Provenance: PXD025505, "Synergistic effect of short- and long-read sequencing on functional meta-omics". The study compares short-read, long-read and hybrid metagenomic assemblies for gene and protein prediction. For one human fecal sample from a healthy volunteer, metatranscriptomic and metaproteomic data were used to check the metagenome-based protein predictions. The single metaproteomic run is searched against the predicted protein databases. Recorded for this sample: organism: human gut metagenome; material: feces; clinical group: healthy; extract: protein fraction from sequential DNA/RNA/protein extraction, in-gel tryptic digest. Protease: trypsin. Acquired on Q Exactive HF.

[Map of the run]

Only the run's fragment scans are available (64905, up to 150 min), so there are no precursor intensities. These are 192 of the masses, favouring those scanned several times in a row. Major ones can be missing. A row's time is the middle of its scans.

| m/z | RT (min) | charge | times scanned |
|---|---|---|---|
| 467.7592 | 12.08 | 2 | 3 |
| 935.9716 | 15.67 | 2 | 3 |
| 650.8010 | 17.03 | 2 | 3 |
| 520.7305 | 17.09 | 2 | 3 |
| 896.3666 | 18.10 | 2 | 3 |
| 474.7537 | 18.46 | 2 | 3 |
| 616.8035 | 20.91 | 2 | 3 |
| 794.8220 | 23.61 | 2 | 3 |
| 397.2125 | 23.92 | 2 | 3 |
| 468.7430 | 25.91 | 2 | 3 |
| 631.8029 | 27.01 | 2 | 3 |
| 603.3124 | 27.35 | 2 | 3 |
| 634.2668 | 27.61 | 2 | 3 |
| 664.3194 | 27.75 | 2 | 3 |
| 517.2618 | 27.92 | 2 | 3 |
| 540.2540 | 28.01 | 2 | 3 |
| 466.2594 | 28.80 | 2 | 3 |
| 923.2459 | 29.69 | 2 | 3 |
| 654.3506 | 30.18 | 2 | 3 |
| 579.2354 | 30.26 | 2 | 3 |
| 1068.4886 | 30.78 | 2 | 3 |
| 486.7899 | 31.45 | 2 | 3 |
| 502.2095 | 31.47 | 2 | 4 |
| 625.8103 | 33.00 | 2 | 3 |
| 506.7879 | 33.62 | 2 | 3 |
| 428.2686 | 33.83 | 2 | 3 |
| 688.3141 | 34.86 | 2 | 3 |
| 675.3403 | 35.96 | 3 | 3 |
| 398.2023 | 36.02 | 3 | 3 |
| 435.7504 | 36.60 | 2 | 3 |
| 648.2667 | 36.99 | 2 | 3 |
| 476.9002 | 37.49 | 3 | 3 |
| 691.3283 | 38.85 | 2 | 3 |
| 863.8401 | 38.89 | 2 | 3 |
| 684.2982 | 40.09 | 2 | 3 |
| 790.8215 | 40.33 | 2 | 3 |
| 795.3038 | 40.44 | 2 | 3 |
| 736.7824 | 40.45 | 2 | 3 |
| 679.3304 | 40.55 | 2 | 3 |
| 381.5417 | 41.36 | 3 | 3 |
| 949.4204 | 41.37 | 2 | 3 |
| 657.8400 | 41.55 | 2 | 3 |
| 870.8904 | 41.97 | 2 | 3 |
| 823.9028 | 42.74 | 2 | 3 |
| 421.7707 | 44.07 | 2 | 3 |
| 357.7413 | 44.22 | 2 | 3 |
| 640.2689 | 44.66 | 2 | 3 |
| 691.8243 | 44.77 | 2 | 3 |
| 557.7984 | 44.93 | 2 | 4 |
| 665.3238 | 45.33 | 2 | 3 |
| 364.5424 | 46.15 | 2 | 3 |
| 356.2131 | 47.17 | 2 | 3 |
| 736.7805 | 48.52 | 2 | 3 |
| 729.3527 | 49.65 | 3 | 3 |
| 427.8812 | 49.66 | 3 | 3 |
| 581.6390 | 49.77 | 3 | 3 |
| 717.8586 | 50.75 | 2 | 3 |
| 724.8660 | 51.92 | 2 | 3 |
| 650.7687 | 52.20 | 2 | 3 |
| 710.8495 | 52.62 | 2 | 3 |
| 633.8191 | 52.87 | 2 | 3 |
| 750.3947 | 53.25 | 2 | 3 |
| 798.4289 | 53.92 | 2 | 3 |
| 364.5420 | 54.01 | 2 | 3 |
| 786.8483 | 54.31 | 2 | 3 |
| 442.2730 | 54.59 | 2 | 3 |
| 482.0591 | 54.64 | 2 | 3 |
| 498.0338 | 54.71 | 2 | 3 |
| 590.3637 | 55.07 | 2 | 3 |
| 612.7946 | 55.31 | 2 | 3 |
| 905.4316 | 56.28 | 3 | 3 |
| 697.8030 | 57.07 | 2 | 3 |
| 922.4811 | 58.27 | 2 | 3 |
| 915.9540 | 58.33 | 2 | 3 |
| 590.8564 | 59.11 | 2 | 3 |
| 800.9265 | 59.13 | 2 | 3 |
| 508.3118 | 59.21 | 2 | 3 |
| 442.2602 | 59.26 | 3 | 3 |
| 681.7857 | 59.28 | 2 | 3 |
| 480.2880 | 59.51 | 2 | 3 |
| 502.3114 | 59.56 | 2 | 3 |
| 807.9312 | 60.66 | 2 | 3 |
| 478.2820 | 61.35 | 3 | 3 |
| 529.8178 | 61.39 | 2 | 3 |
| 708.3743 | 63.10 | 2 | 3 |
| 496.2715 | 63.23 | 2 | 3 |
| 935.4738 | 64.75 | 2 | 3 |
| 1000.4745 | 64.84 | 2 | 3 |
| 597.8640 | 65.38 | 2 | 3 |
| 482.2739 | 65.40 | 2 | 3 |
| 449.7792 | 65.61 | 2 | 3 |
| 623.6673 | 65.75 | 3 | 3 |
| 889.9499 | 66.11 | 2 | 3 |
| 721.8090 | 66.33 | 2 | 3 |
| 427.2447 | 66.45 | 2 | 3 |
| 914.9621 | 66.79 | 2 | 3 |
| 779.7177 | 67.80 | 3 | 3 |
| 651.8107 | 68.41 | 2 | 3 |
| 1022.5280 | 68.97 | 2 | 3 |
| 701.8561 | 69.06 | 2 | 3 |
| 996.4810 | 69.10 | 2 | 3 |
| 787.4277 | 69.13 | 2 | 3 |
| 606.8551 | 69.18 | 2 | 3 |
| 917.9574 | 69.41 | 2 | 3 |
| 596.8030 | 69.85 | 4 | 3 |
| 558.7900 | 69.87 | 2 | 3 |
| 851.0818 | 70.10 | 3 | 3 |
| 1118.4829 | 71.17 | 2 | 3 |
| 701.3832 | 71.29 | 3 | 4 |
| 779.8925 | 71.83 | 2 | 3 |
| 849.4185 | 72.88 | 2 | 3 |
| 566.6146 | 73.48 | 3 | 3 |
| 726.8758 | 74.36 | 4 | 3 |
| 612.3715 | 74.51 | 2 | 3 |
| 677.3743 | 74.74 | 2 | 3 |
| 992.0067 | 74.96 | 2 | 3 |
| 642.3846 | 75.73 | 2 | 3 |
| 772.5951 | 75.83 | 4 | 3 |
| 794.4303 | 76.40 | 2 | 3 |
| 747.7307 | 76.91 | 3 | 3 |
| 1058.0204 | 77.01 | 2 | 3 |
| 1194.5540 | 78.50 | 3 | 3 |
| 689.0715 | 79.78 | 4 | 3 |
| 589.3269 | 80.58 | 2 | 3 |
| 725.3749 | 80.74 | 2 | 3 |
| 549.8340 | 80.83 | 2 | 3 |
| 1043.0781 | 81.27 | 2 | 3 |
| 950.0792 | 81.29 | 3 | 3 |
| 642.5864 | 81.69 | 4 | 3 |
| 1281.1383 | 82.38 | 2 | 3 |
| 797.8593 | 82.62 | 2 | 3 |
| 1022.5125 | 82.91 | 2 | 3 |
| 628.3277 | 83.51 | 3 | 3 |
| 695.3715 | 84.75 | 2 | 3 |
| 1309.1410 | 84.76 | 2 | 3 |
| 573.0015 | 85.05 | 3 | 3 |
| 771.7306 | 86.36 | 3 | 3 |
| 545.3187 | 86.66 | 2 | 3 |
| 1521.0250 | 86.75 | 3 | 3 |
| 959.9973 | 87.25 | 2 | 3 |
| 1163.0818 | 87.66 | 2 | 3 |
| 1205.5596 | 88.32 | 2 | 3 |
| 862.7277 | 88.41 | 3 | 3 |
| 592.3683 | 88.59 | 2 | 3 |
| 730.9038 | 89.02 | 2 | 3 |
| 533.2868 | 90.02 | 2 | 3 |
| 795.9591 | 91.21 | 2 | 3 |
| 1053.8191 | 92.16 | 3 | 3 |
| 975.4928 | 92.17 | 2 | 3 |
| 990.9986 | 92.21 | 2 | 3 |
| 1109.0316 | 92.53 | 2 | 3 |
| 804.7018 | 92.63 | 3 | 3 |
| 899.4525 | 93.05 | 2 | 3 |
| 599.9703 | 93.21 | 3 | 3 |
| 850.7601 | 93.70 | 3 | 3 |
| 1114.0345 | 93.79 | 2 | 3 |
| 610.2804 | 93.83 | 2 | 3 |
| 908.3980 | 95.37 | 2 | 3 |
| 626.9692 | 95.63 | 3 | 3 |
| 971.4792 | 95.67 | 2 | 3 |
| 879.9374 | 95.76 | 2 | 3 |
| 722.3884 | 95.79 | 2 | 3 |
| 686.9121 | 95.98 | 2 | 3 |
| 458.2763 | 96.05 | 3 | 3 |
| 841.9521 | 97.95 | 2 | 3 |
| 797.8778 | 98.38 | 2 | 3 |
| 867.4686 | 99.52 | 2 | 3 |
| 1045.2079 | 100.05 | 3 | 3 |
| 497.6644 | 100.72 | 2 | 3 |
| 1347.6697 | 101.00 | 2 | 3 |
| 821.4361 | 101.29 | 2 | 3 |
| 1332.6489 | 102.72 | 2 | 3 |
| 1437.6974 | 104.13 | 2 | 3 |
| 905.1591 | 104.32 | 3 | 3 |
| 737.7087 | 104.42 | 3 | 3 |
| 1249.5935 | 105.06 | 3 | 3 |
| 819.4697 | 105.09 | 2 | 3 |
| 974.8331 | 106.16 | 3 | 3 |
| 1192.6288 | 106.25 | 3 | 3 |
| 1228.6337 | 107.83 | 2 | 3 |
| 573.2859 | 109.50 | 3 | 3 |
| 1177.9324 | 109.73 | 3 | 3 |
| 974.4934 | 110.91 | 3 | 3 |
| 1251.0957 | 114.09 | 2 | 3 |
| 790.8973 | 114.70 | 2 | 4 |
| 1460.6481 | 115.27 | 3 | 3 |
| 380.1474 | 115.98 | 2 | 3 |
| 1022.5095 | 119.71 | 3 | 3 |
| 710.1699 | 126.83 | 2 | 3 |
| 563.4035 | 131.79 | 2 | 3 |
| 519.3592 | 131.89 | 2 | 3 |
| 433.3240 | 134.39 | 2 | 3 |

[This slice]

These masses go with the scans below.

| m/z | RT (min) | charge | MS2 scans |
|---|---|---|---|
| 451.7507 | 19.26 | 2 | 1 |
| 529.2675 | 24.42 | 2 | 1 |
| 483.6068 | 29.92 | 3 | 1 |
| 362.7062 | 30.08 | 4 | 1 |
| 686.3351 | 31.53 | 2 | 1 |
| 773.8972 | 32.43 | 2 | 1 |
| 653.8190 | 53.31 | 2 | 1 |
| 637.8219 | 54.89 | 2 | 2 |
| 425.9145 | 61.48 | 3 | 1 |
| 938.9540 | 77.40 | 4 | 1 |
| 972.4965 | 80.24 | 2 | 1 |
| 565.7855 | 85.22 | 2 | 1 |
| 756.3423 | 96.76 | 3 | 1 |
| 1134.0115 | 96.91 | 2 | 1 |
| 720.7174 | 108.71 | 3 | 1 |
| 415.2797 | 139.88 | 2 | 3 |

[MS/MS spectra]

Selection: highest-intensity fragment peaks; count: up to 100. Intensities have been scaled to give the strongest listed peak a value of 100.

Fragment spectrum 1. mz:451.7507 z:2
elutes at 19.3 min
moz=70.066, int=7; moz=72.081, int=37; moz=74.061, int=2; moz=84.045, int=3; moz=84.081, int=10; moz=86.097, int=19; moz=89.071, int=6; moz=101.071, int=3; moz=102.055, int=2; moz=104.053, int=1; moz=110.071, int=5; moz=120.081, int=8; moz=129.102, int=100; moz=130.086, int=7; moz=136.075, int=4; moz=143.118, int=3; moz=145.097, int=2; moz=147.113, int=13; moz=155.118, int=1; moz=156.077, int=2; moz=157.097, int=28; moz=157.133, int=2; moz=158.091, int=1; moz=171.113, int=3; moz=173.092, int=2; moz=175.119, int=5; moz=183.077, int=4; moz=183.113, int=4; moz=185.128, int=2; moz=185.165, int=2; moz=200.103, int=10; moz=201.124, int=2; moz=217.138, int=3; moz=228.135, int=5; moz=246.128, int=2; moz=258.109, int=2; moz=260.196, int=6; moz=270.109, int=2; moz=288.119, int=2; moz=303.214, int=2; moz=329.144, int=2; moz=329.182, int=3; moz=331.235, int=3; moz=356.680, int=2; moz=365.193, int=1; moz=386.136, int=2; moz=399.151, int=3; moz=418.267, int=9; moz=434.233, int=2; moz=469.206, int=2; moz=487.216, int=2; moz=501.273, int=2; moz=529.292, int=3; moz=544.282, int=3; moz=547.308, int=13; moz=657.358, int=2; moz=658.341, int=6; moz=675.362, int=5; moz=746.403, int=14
Fragment annotation: 147.113 -> y1 +K, 260.196 -> y2 +L, 331.235 -> y3 +A, 418.267 -> y4 +S, 547.308 -> y5 +E, 675.362 -> y6 +Q, 746.403 -> y7 +A, 157.097 -> b2 +GV, 228.135 -> b3 +A, 130.086 -> y1-NH3, 201.124 -> y4-NH3++, 529.292 -> y5-H2O, 657.358 -> y6-H2O, 658.341 -> y6-NH3, 329.182 -> y6-H2O++, 365.193 -> y7-NH3++, 129.102 -> a2, 143.118 -> VA-CO internal, 157.133 -> AL-CO internal, 171.113 -> VA internal, 185.128 -> AL internal, 200.103 -> AQ internal, 258.109 -> QE internal, 270.109 -> ESA-H2O internal, 288.119 -> ESA internal, 329.144 -> AQE internal, 72.081 -> V immonium, 84.045 -> E-H2O immonium, 84.081 -> K-NH3 immonium, 86.097 -> L/I immonium, 101.071 -> Q immonium, 102.055 -> E immonium
Sequence: GVAQESALK
Certainty: near certain

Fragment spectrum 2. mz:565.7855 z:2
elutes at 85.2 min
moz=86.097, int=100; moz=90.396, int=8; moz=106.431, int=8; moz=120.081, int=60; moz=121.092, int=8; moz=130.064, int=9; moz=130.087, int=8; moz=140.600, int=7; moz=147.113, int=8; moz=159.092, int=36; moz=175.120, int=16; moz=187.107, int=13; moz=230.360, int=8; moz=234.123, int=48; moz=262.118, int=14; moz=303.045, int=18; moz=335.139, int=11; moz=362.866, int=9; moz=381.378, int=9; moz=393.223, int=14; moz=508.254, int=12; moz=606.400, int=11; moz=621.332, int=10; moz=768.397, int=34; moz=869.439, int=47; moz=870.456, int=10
Fragment annotation: 175.120 -> y1 +R, 393.223 -> y3 +FA, 508.254 -> y4 +D, 621.332 -> y5 +L, 768.397 -> y6 +F, 869.439 -> y7 +T, 262.118 -> b2 +NF, 234.123 -> a2, 86.097 -> L/I immonium, 120.081 -> F immonium
Sequence: NFTFLDFAR
Certainty: near certain

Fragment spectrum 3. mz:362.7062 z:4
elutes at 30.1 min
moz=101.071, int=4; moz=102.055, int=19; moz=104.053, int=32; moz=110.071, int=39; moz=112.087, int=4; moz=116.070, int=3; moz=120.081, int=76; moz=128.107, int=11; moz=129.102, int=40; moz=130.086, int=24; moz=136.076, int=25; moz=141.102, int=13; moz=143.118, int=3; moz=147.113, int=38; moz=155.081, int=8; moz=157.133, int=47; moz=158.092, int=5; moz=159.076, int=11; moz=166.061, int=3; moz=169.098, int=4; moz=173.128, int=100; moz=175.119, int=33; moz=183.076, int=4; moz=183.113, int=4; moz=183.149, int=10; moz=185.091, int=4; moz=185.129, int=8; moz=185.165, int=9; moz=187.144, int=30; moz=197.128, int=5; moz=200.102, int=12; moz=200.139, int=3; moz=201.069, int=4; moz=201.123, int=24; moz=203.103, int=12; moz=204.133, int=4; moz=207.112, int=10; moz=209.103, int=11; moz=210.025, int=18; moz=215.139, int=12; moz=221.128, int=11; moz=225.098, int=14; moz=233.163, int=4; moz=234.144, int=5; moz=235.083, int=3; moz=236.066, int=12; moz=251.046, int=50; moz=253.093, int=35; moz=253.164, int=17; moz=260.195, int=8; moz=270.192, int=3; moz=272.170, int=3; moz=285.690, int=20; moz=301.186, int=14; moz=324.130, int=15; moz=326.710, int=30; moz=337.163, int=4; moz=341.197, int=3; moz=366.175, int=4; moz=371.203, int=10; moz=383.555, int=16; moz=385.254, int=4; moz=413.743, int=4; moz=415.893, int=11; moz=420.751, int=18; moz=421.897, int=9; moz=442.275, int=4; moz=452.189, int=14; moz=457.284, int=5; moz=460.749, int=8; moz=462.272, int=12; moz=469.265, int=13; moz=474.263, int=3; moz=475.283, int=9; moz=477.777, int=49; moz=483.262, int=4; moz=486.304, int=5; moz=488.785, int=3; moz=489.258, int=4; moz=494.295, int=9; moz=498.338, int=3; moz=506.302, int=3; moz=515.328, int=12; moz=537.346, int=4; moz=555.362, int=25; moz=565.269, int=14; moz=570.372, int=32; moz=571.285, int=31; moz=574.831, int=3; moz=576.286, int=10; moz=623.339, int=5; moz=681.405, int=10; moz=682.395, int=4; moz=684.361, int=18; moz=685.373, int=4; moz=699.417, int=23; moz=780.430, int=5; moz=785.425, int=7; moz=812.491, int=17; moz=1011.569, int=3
Fragment annotation: 147.113 -> y1 +K, 204.133 -> y2 +G, 301.186 -> y3 +P, 457.284 -> y4 +R, 570.372 -> y5 +L, 285.690 -> y5++, 699.417 -> y6 +E, 812.491 -> y7 +L, 506.302 -> y9++ +AQ, 574.831 -> y10++ +H, 383.555 -> y10+++, 421.897 -> y11+++ +D, 185.129 -> b2 +AL, 129.102 -> y1-H2O, 130.086 -> y1-NH3, 681.405 -> y6-H2O, 682.395 -> y6-NH3, 462.272 -> y8-NH3++, 623.339 -> y11-H2O++, 157.133 -> a2, 324.130 -> DHA internal, 337.163 -> HAQ internal, 366.175 -> LDH internal, 452.189 -> DHAQ internal, 101.071 -> Q immonium, 102.055 -> E immonium, 110.071 -> H immonium, 112.087 -> R-NH3 immonium
Sequence: ALDHAQLELRPGK
Certainty: near certain

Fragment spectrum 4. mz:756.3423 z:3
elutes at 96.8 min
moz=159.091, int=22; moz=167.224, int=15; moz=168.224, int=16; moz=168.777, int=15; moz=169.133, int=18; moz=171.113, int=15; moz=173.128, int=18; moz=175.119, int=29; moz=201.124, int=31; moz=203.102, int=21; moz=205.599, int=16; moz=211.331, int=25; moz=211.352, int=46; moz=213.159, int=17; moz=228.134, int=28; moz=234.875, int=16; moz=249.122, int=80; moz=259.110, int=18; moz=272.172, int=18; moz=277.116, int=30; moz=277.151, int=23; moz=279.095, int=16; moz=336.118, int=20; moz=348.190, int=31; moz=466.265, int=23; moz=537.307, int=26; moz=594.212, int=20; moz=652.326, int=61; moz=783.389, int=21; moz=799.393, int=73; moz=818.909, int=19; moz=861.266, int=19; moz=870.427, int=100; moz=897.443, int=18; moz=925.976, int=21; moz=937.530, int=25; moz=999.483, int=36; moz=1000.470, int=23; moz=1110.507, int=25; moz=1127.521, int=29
Fragment annotation: 466.265 -> y4, 537.307 -> y5 +A, 652.326 -> y6 +D, 799.393 -> y7 +F, 870.427 -> y8 +A, 999.483 -> y9 +E, 1127.521 -> y10 +Q, 277.116 -> b2 +EF, 1110.507 -> y10-NH3, 259.110 -> b2-H2O, 594.212 -> b5-H2O, 249.122 -> a2, 171.113 -> GL internal, 228.134 -> LN internal, 279.095 -> YD internal, 336.118 -> YDG internal
Sequence: EFYDGLNSDVQEAFDAYGVK
Certainty: very likely

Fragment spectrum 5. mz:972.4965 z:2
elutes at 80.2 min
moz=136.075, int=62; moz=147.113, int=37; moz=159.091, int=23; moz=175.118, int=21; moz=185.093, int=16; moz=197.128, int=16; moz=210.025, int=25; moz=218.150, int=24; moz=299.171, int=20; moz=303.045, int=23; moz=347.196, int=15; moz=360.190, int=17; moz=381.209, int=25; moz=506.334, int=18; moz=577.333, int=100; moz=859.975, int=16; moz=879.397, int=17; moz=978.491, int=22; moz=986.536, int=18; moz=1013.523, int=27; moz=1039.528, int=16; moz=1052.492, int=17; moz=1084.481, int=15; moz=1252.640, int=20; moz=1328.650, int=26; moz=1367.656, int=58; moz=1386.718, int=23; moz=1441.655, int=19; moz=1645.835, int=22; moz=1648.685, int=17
Fragment annotation: 147.113 -> y1 +K, 218.150 -> y2 +A, 381.209 -> y3 +Y, 577.333 -> y5 +PV, 1013.523 -> y9, 1328.650 -> y12 +DAE, 1645.835 -> y15 +GFI, 299.171 -> b4, 1252.640 -> b13, 1367.656 -> b14 +D, 197.128 -> PV internal, 360.190 -> PVY internal, 136.075 -> Y immonium
Sequence: GGIAGFIDAEHALDPVYAK
Certainty: very likely

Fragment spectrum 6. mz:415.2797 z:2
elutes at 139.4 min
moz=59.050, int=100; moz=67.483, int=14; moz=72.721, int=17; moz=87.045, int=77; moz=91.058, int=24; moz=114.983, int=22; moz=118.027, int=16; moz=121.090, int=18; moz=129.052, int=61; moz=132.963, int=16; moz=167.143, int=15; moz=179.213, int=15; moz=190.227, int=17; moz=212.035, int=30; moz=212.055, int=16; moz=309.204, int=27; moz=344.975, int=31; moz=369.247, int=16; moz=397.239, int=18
Fragment annotation: 369.247 -> b4
Sequence: VGIVSKVK
Certainty: toss-up

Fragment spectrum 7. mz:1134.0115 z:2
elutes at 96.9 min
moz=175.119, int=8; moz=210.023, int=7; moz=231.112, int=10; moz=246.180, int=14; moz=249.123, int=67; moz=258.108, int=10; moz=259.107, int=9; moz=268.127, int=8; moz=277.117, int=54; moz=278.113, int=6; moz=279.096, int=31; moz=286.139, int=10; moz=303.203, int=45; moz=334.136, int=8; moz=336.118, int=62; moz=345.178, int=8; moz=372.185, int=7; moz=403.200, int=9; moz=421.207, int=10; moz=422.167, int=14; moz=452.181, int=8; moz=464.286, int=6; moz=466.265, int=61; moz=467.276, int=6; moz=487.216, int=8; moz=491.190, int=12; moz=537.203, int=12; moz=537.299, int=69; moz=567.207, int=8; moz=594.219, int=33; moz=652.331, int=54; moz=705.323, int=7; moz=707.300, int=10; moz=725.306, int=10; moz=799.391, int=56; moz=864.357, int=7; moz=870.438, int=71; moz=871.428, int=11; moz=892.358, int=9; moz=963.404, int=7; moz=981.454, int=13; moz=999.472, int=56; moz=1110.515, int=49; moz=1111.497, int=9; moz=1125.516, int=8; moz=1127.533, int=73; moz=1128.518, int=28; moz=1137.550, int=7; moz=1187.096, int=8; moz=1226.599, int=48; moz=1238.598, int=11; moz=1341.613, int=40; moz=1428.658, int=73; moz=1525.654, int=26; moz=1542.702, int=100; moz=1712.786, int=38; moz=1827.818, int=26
The same neutral mass as scan 4, at another charge and at about the same time. The peaks in common include scan 4's b2, y4, y5, y6, y7, y8, y9 and y10.
Fragment annotation: 246.180 -> y2 +VK, 303.203 -> y3 +G, 466.265 -> y4 +Y, 537.299 -> y5 +A, 652.331 -> y6 +D, 799.391 -> y7 +F, 870.438 -> y8 +A, 999.472 -> y9 +E, 1127.533 -> y10 +Q, 1226.599 -> y11 +V, 1341.613 -> y12 +D, 1428.658 -> y13 +S, 1542.702 -> y14 +N, 1712.786 -> y16 +GL, 1827.818 -> y17 +D, 277.117 -> b2 +EF, 725.306 -> b6, 981.454 -> y9-H2O, 1110.515 -> y10-NH3, 1525.654 -> y14-NH3, 259.107 -> b2-H2O, 422.167 -> b3-H2O, 537.203 -> b4-H2O, 594.219 -> b5-H2O, 707.300 -> b6-H2O, 249.123 -> a2, 258.108 -> QE internal, 279.096 -> YD internal, 286.139 -> DGL internal, 334.136 -> AFD internal, 336.118 -> YDG internal, 372.185 -> GLNS internal
Sequence: EFYDGLNSDVQEAFDAYGVK
Certainty: near certain

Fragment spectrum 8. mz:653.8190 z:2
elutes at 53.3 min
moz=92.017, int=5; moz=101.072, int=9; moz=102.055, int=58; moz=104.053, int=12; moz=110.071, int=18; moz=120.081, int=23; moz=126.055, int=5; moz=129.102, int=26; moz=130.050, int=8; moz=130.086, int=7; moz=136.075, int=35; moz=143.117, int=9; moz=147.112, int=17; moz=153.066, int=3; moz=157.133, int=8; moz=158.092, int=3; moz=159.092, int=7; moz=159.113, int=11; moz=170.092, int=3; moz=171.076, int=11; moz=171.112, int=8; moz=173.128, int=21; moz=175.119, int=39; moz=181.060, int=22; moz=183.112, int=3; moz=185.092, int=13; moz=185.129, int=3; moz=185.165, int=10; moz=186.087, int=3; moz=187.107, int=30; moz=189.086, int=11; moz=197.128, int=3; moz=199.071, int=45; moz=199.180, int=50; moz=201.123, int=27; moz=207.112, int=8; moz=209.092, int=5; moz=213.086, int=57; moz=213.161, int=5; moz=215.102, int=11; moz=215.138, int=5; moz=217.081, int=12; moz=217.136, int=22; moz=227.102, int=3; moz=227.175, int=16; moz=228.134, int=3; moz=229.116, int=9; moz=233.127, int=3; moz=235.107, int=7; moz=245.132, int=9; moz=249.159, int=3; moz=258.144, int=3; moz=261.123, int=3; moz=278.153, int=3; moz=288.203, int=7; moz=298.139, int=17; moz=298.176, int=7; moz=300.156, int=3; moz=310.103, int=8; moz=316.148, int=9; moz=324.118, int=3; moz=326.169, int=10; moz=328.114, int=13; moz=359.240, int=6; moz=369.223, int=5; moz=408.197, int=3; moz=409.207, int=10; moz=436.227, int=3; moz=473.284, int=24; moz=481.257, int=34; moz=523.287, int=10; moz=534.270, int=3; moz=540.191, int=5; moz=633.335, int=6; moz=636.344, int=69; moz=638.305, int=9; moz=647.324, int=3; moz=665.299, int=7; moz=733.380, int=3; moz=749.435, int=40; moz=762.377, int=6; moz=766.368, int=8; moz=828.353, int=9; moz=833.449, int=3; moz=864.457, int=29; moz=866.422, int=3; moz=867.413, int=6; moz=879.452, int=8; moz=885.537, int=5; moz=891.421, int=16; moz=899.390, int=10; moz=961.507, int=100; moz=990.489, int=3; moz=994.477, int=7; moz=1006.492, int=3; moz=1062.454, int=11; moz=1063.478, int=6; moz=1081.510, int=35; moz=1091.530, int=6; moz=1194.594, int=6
Fragment annotation: 175.119 -> y1 +R, 288.203 -> y2 +I, 359.240 -> y3 +A, 473.284 -> y4 +N, 636.344 -> y5 +Y, 749.435 -> y6 +I, 864.457 -> y7 +D, 961.507 -> y8 +P, 481.257 -> y8++, 217.081 -> b2 +ES, 158.092 -> y1-NH3, 199.071 -> b2-H2O, 328.114 -> b3-H2O, 540.191 -> b5-H2O, 102.055 -> a1, 189.086 -> a2, 326.169 -> PDI internal, 136.075 -> Y immonium
Sequence: ESEPDIYNAIR
Certainty: near certain

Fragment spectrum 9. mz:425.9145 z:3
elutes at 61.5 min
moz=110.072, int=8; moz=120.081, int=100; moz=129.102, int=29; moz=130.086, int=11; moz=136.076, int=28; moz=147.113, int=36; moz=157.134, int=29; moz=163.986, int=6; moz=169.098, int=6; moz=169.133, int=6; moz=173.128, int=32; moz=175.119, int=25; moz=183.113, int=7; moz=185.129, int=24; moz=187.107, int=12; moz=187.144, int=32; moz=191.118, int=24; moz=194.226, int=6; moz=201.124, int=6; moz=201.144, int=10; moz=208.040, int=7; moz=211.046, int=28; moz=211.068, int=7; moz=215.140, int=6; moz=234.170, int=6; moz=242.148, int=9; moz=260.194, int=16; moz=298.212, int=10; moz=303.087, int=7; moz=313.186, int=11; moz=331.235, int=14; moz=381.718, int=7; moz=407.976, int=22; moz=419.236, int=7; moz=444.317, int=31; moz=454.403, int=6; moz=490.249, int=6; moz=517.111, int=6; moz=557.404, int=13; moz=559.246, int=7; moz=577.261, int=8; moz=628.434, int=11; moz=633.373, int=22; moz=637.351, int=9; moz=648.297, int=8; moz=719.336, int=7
Fragment annotation: 147.113 -> y1 +K, 260.194 -> y2 +L, 331.235 -> y3 +A, 444.317 -> y4 +I, 557.404 -> y5 +I, 628.434 -> y6 +A, 577.261 -> b5, 648.297 -> b6 +A, 719.336 -> b7 +A, 129.102 -> y1-H2O, 130.086 -> y1-NH3, 559.246 -> b5-H2O, 298.212 -> AII internal, 120.081 -> F immonium
Sequence: KDGEFAAIIALK
Certainty: near certain

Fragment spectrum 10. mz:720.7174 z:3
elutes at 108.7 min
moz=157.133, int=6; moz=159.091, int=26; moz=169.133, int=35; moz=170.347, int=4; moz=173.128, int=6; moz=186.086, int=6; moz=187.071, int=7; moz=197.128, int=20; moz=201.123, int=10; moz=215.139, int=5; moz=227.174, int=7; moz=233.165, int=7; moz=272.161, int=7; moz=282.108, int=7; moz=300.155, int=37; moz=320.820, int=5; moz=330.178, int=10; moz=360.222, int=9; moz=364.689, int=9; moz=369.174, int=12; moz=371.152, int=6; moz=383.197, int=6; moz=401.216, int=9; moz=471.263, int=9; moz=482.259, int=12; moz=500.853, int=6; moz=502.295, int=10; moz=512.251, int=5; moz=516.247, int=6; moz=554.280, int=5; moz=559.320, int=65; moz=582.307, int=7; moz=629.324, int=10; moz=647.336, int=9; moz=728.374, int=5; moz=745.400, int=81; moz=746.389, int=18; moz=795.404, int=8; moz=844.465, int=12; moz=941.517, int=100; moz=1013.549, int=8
Fragment annotation: 360.222 -> y3 +NVK, 502.295 -> y5 +AA, 559.320 -> y6 +G, 745.400 -> y7 +W, 844.465 -> y8 +V, 941.517 -> y9 +P, 471.263 -> y9++, 187.071 -> b2 +AD, 300.155 -> b3 +L, 647.336 -> b6 +FSI, 728.374 -> y7-NH3, 364.689 -> y7-NH3++, 516.247 -> b5-H2O, 629.324 -> b6-H2O, 272.161 -> a3, 169.133 -> PV-CO internal, 173.128 -> SI-CO internal, 186.086 -> AN internal, 197.128 -> PV internal, 201.123 -> SI internal, 227.174 -> IL internal, 159.091 -> W immonium
Sequence: ADLFSILADTTAPVWGAANVK
Certainty: very likely

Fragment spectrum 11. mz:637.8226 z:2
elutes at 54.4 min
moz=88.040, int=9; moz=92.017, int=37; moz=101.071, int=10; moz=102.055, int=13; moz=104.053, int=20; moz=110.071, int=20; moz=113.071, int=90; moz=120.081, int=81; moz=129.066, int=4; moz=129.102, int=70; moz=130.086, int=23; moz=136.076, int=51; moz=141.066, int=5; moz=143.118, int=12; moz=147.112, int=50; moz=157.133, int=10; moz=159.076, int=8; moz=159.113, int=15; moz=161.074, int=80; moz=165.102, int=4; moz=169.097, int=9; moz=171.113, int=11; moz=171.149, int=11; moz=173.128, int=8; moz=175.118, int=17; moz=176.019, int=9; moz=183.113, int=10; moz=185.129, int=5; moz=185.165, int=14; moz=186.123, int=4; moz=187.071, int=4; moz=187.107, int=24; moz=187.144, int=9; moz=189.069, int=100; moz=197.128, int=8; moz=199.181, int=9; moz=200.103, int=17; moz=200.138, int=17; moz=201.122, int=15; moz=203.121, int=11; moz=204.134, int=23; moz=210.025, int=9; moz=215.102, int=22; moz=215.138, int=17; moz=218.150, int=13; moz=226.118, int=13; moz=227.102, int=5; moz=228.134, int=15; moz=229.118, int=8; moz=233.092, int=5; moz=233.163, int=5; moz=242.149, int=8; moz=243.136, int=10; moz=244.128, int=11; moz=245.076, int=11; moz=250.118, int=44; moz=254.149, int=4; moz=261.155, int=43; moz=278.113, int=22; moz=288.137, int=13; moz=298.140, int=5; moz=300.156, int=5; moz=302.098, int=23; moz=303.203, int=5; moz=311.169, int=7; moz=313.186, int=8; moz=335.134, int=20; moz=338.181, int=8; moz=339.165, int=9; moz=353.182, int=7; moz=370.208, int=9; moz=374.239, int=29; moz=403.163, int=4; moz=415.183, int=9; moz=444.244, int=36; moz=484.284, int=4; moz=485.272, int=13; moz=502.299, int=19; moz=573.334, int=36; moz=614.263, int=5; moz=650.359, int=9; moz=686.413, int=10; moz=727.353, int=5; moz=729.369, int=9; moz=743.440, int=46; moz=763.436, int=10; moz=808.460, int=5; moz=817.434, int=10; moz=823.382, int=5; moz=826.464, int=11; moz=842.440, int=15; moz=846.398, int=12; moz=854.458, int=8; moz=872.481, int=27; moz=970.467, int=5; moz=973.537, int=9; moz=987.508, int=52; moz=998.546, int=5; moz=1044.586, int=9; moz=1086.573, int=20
Fragment annotation: 147.112 -> y1 +K, 261.155 -> y2 +N, 374.239 -> y3 +I, 502.299 -> y4 +Q, 573.334 -> y5 +A, 686.413 -> y6 +L, 743.440 -> y7 +G, 872.481 -> y8 +E, 987.508 -> y9 +D, 1086.573 -> y10 +V, 189.069 -> b2 +GM, 288.137 -> b3 +V, 403.163 -> b4 +D, 129.102 -> y1-H2O, 130.086 -> y1-NH3, 244.128 -> y2-NH3, 484.284 -> y4-H2O, 485.272 -> y4-NH3, 161.074 -> a2, 242.149 -> GLA internal, 300.156 -> EGL internal, 302.098 -> DEG internal, 313.186 -> LAQ internal, 370.208 -> GLAQ internal, 415.183 -> DEGL internal, 88.040 -> D immonium, 101.071 -> Q immonium, 102.055 -> E immonium, 104.053 -> M immonium
Sequence: GMVDEGLAQINK
Certainty: near certain

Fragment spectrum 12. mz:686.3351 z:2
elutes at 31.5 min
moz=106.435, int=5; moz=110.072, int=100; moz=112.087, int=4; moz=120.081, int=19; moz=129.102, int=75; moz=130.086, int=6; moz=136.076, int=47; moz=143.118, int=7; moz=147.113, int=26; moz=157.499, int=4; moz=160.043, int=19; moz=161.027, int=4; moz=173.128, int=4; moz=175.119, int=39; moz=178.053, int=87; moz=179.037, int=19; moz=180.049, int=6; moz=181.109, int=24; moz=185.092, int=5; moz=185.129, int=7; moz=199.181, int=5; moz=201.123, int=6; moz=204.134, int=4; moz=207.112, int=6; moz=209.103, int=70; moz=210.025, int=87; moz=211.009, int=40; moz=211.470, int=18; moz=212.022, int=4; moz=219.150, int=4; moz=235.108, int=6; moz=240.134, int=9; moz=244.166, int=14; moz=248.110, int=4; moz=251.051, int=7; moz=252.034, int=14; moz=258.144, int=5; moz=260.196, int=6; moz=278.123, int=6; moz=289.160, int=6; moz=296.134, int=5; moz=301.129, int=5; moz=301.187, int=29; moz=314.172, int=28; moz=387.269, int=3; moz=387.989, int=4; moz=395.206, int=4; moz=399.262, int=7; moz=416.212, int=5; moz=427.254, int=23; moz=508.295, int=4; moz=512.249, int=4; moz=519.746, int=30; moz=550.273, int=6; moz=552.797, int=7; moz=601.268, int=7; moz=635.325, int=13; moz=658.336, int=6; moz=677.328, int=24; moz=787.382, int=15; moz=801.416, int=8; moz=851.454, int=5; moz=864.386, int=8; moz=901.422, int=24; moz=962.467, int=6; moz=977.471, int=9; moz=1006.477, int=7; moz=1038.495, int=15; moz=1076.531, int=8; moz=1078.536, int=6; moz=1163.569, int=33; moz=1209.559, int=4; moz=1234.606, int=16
Fragment annotation: 147.113 -> y1 +K, 244.166 -> y2 +P, 301.187 -> y3 +G, 416.212 -> y4 +D, 658.336 -> y6 +LE, 787.382 -> y7 +E, 901.422 -> y8 +N, 1038.495 -> y9 +H, 519.746 -> y9++, 601.268 -> y10++ +Y, 129.102 -> y1-H2O, 130.086 -> y1-NH3, 143.118 -> a2, 677.328 -> prec-H2O++, 110.072 -> H immonium, 136.076 -> Y immonium
Sequence: GLYHNELEDGPK
Certainty: very likely

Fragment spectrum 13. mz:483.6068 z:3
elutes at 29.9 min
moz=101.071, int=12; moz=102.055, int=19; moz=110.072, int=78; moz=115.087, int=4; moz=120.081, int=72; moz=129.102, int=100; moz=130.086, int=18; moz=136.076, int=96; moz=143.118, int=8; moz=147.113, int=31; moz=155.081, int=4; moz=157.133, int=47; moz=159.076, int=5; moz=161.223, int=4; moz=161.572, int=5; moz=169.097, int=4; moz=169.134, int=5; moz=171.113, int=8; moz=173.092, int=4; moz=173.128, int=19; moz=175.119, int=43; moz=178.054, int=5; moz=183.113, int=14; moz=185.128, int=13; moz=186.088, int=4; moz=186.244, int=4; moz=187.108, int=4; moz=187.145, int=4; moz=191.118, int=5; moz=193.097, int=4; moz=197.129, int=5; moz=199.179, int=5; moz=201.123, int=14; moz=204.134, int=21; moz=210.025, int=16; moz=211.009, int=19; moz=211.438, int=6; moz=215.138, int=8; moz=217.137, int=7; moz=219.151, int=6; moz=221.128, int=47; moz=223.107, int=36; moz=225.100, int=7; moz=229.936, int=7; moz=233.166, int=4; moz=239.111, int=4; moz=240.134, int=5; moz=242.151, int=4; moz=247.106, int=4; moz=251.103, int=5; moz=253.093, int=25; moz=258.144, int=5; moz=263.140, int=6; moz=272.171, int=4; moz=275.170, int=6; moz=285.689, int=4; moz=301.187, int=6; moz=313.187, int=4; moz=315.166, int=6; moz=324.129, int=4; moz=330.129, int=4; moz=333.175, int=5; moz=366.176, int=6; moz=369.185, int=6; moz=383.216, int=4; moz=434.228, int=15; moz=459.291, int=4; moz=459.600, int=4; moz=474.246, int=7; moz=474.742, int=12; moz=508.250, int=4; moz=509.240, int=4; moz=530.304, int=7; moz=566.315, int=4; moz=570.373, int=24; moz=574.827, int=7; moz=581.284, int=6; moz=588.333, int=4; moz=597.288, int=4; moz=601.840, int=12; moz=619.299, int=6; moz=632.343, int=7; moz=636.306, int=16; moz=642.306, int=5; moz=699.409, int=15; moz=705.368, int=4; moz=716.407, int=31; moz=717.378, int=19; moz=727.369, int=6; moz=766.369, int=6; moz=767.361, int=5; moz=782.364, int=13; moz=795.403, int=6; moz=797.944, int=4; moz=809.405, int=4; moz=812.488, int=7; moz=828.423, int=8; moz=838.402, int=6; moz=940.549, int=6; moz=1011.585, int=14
Fragment annotation: 147.113 -> y1 +K, 204.134 -> y2 +G, 301.187 -> y3 +P, 570.373 -> y5 +LR, 285.689 -> y5++, 699.409 -> y6 +E, 812.488 -> y7 +L, 940.549 -> y8 +Q, 1011.585 -> y9 +A, 574.827 -> y10++ +H, 632.343 -> y11++ +D, 185.128 -> b2 +AL, 508.250 -> b5 +DHA, 636.306 -> b6 +Q, 129.102 -> y1-H2O, 130.086 -> y1-NH3, 187.108 -> y2-NH3, 566.315 -> y10-NH3++, 157.133 -> a2, 313.187 -> AQL internal, 324.129 -> DHA internal, 366.176 -> LDH internal, 101.071 -> Q immonium, 102.055 -> E immonium, 110.072 -> H immonium
Sequence: ALDHAQLELRPGK with an M+1 precursor
Certainty: near certain

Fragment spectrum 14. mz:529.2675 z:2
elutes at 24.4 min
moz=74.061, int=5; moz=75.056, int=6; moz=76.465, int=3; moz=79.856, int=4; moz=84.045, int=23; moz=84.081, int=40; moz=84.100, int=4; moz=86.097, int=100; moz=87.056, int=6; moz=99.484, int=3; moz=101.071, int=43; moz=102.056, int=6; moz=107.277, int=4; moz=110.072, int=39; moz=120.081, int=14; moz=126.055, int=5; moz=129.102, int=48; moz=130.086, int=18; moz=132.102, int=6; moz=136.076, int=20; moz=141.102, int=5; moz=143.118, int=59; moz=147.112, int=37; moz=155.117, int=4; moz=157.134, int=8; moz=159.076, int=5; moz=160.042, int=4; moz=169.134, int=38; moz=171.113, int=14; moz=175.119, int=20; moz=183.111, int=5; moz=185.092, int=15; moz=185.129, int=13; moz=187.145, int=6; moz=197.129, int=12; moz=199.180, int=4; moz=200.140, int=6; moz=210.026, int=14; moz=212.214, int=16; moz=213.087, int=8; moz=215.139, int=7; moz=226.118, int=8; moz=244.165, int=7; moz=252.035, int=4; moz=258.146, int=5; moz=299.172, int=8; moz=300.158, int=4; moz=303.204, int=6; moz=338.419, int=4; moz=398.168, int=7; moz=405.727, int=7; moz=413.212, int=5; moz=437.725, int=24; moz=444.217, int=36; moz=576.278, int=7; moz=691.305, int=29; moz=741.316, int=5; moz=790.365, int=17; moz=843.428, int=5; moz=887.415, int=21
Fragment annotation: 147.112 -> y1 +K, 413.212 -> y3 +HE, 576.278 -> y4 +Y, 691.305 -> y5 +D, 790.365 -> y6 +V, 887.415 -> y7 +P, 444.217 -> y7++, 171.113 -> b2 +GI, 129.102 -> y1-H2O, 130.086 -> y1-NH3, 258.146 -> y2-H2O, 143.118 -> a2, 169.134 -> PV-CO internal, 197.129 -> PV internal, 741.316 -> PVDYHE internal, 84.045 -> E-H2O immonium, 84.081 -> K-NH3 immonium, 86.097 -> L/I immonium, 102.056 -> E immonium, 110.072 -> H immonium, 136.076 -> Y immonium
Sequence: GIPVDYHEK
Certainty: near certain

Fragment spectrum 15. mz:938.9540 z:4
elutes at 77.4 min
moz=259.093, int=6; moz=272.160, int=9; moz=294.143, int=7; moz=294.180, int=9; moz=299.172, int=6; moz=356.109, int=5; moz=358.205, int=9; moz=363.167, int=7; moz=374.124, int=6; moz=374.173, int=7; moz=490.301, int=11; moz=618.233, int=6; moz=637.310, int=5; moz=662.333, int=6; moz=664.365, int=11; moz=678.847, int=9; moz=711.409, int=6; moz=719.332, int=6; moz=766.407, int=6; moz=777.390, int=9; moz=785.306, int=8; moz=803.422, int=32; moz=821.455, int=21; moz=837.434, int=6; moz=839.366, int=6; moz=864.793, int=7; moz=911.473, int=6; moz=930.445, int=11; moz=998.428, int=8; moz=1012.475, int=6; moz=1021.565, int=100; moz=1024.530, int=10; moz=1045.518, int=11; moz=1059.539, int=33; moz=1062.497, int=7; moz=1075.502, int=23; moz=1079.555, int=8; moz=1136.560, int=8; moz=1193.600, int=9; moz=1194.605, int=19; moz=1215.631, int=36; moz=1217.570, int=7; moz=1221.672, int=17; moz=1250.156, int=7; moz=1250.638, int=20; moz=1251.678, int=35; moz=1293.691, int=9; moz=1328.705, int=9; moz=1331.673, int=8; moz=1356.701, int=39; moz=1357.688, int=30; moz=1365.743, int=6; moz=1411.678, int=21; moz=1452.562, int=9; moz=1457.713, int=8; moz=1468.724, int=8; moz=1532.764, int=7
Fragment annotation: 1024.530 -> y9, 1251.678 -> y12 +GGL, 1079.555 -> y20++, 1136.560 -> y21++ +N, 1193.600 -> y22++ +N, 1250.156 -> y23++ +I, 1331.673 -> y24++ +Y, 1411.678 -> y25++ +C[Carbamidomethyl], 374.173 -> b3 +LME, 618.233 -> b5 +ED, 821.455 -> y7-NH3
Sequence: LMEEDPTLC[Carbamidomethyl]YINNAETHQQVIGGLGEQHLDVVK with an M+2 precursor
Certainty: likely
Competing matches: LMEEDPTLC[Carbamidomethyl]YIN[Deamidated]NAETHQQVIGGLGEQHLDVVK with an M+1 precursor (long shot); LMEEDPTLC[Carbamidomethyl]YINN[Deamidated]AETHQQVIGGLGEQHLDVVK with an M+1 precursor (long shot)
Either deamidation, or the instrument picked a heavier isotope.

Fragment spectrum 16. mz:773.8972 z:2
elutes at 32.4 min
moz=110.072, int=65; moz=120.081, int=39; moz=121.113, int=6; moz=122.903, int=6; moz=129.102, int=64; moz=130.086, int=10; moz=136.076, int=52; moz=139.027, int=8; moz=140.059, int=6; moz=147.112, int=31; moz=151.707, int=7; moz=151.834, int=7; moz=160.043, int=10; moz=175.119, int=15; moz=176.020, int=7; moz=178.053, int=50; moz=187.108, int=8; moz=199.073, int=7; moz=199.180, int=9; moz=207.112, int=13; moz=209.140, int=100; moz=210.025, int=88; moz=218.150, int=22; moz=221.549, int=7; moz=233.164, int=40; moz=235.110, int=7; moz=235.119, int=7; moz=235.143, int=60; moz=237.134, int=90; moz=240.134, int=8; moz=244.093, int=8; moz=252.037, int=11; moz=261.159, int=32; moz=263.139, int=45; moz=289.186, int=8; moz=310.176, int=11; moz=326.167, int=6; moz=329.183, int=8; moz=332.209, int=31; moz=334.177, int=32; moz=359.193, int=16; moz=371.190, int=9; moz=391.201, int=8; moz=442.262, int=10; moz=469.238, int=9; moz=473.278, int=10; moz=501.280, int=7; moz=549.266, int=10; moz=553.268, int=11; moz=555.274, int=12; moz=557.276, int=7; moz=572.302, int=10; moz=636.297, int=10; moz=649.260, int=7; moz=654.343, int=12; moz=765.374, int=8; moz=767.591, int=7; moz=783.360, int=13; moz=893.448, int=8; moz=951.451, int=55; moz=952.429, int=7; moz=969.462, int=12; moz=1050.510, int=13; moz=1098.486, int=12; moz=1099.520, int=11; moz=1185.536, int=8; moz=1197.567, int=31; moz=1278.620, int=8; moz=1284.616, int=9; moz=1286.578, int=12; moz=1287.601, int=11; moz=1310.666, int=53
Fragment annotation: 147.112 -> y1 +K, 310.176 -> y2 +Y, 555.274 -> y5 +GTS, 654.343 -> y6 +V, 1197.567 -> y11, 1310.666 -> y12 +I, 237.134 -> b2 +HV, 893.448 -> b8, 129.102 -> y1-H2O, 130.086 -> y1-NH3, 332.209 -> b3-H2O, 209.140 -> a2, 765.374 -> prec-NH3++, 110.072 -> H immonium, 136.076 -> Y immonium
Sequence: HVISVQNDVGTSYK
Certainty: very likely

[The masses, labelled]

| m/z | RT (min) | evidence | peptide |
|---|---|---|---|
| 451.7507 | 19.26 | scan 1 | GVAQESALK |
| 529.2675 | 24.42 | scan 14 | GIPVDYHEK |
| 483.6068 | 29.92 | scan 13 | ALDHAQLELRPGK with an M+1 precursor |
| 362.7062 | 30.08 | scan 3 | ALDHAQLELRPGK |
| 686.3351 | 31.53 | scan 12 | GLYHNELEDGPK |
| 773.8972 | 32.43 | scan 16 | HVISVQNDVGTSYK |
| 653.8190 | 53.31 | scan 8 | ESEPDIYNAIR |
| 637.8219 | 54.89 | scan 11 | GMVDEGLAQINK |
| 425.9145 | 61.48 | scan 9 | KDGEFAAIIALK |
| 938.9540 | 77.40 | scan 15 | LMEEDPTLC[Carbamidomethyl]YINNAETHQQVIGGLGEQHLDVVK with an M+2 precursor (uncertain) |
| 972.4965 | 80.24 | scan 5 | GGIAGFIDAEHALDPVYAK |
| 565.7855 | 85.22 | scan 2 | NFTFLDFAR |
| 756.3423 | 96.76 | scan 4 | EFYDGLNSDVQEAFDAYGVK |
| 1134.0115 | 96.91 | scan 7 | EFYDGLNSDVQEAFDAYGVK |
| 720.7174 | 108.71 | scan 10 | ADLFSILADTTAPVWGAANVK |
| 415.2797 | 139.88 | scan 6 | VGIVSKVK (uncertain) |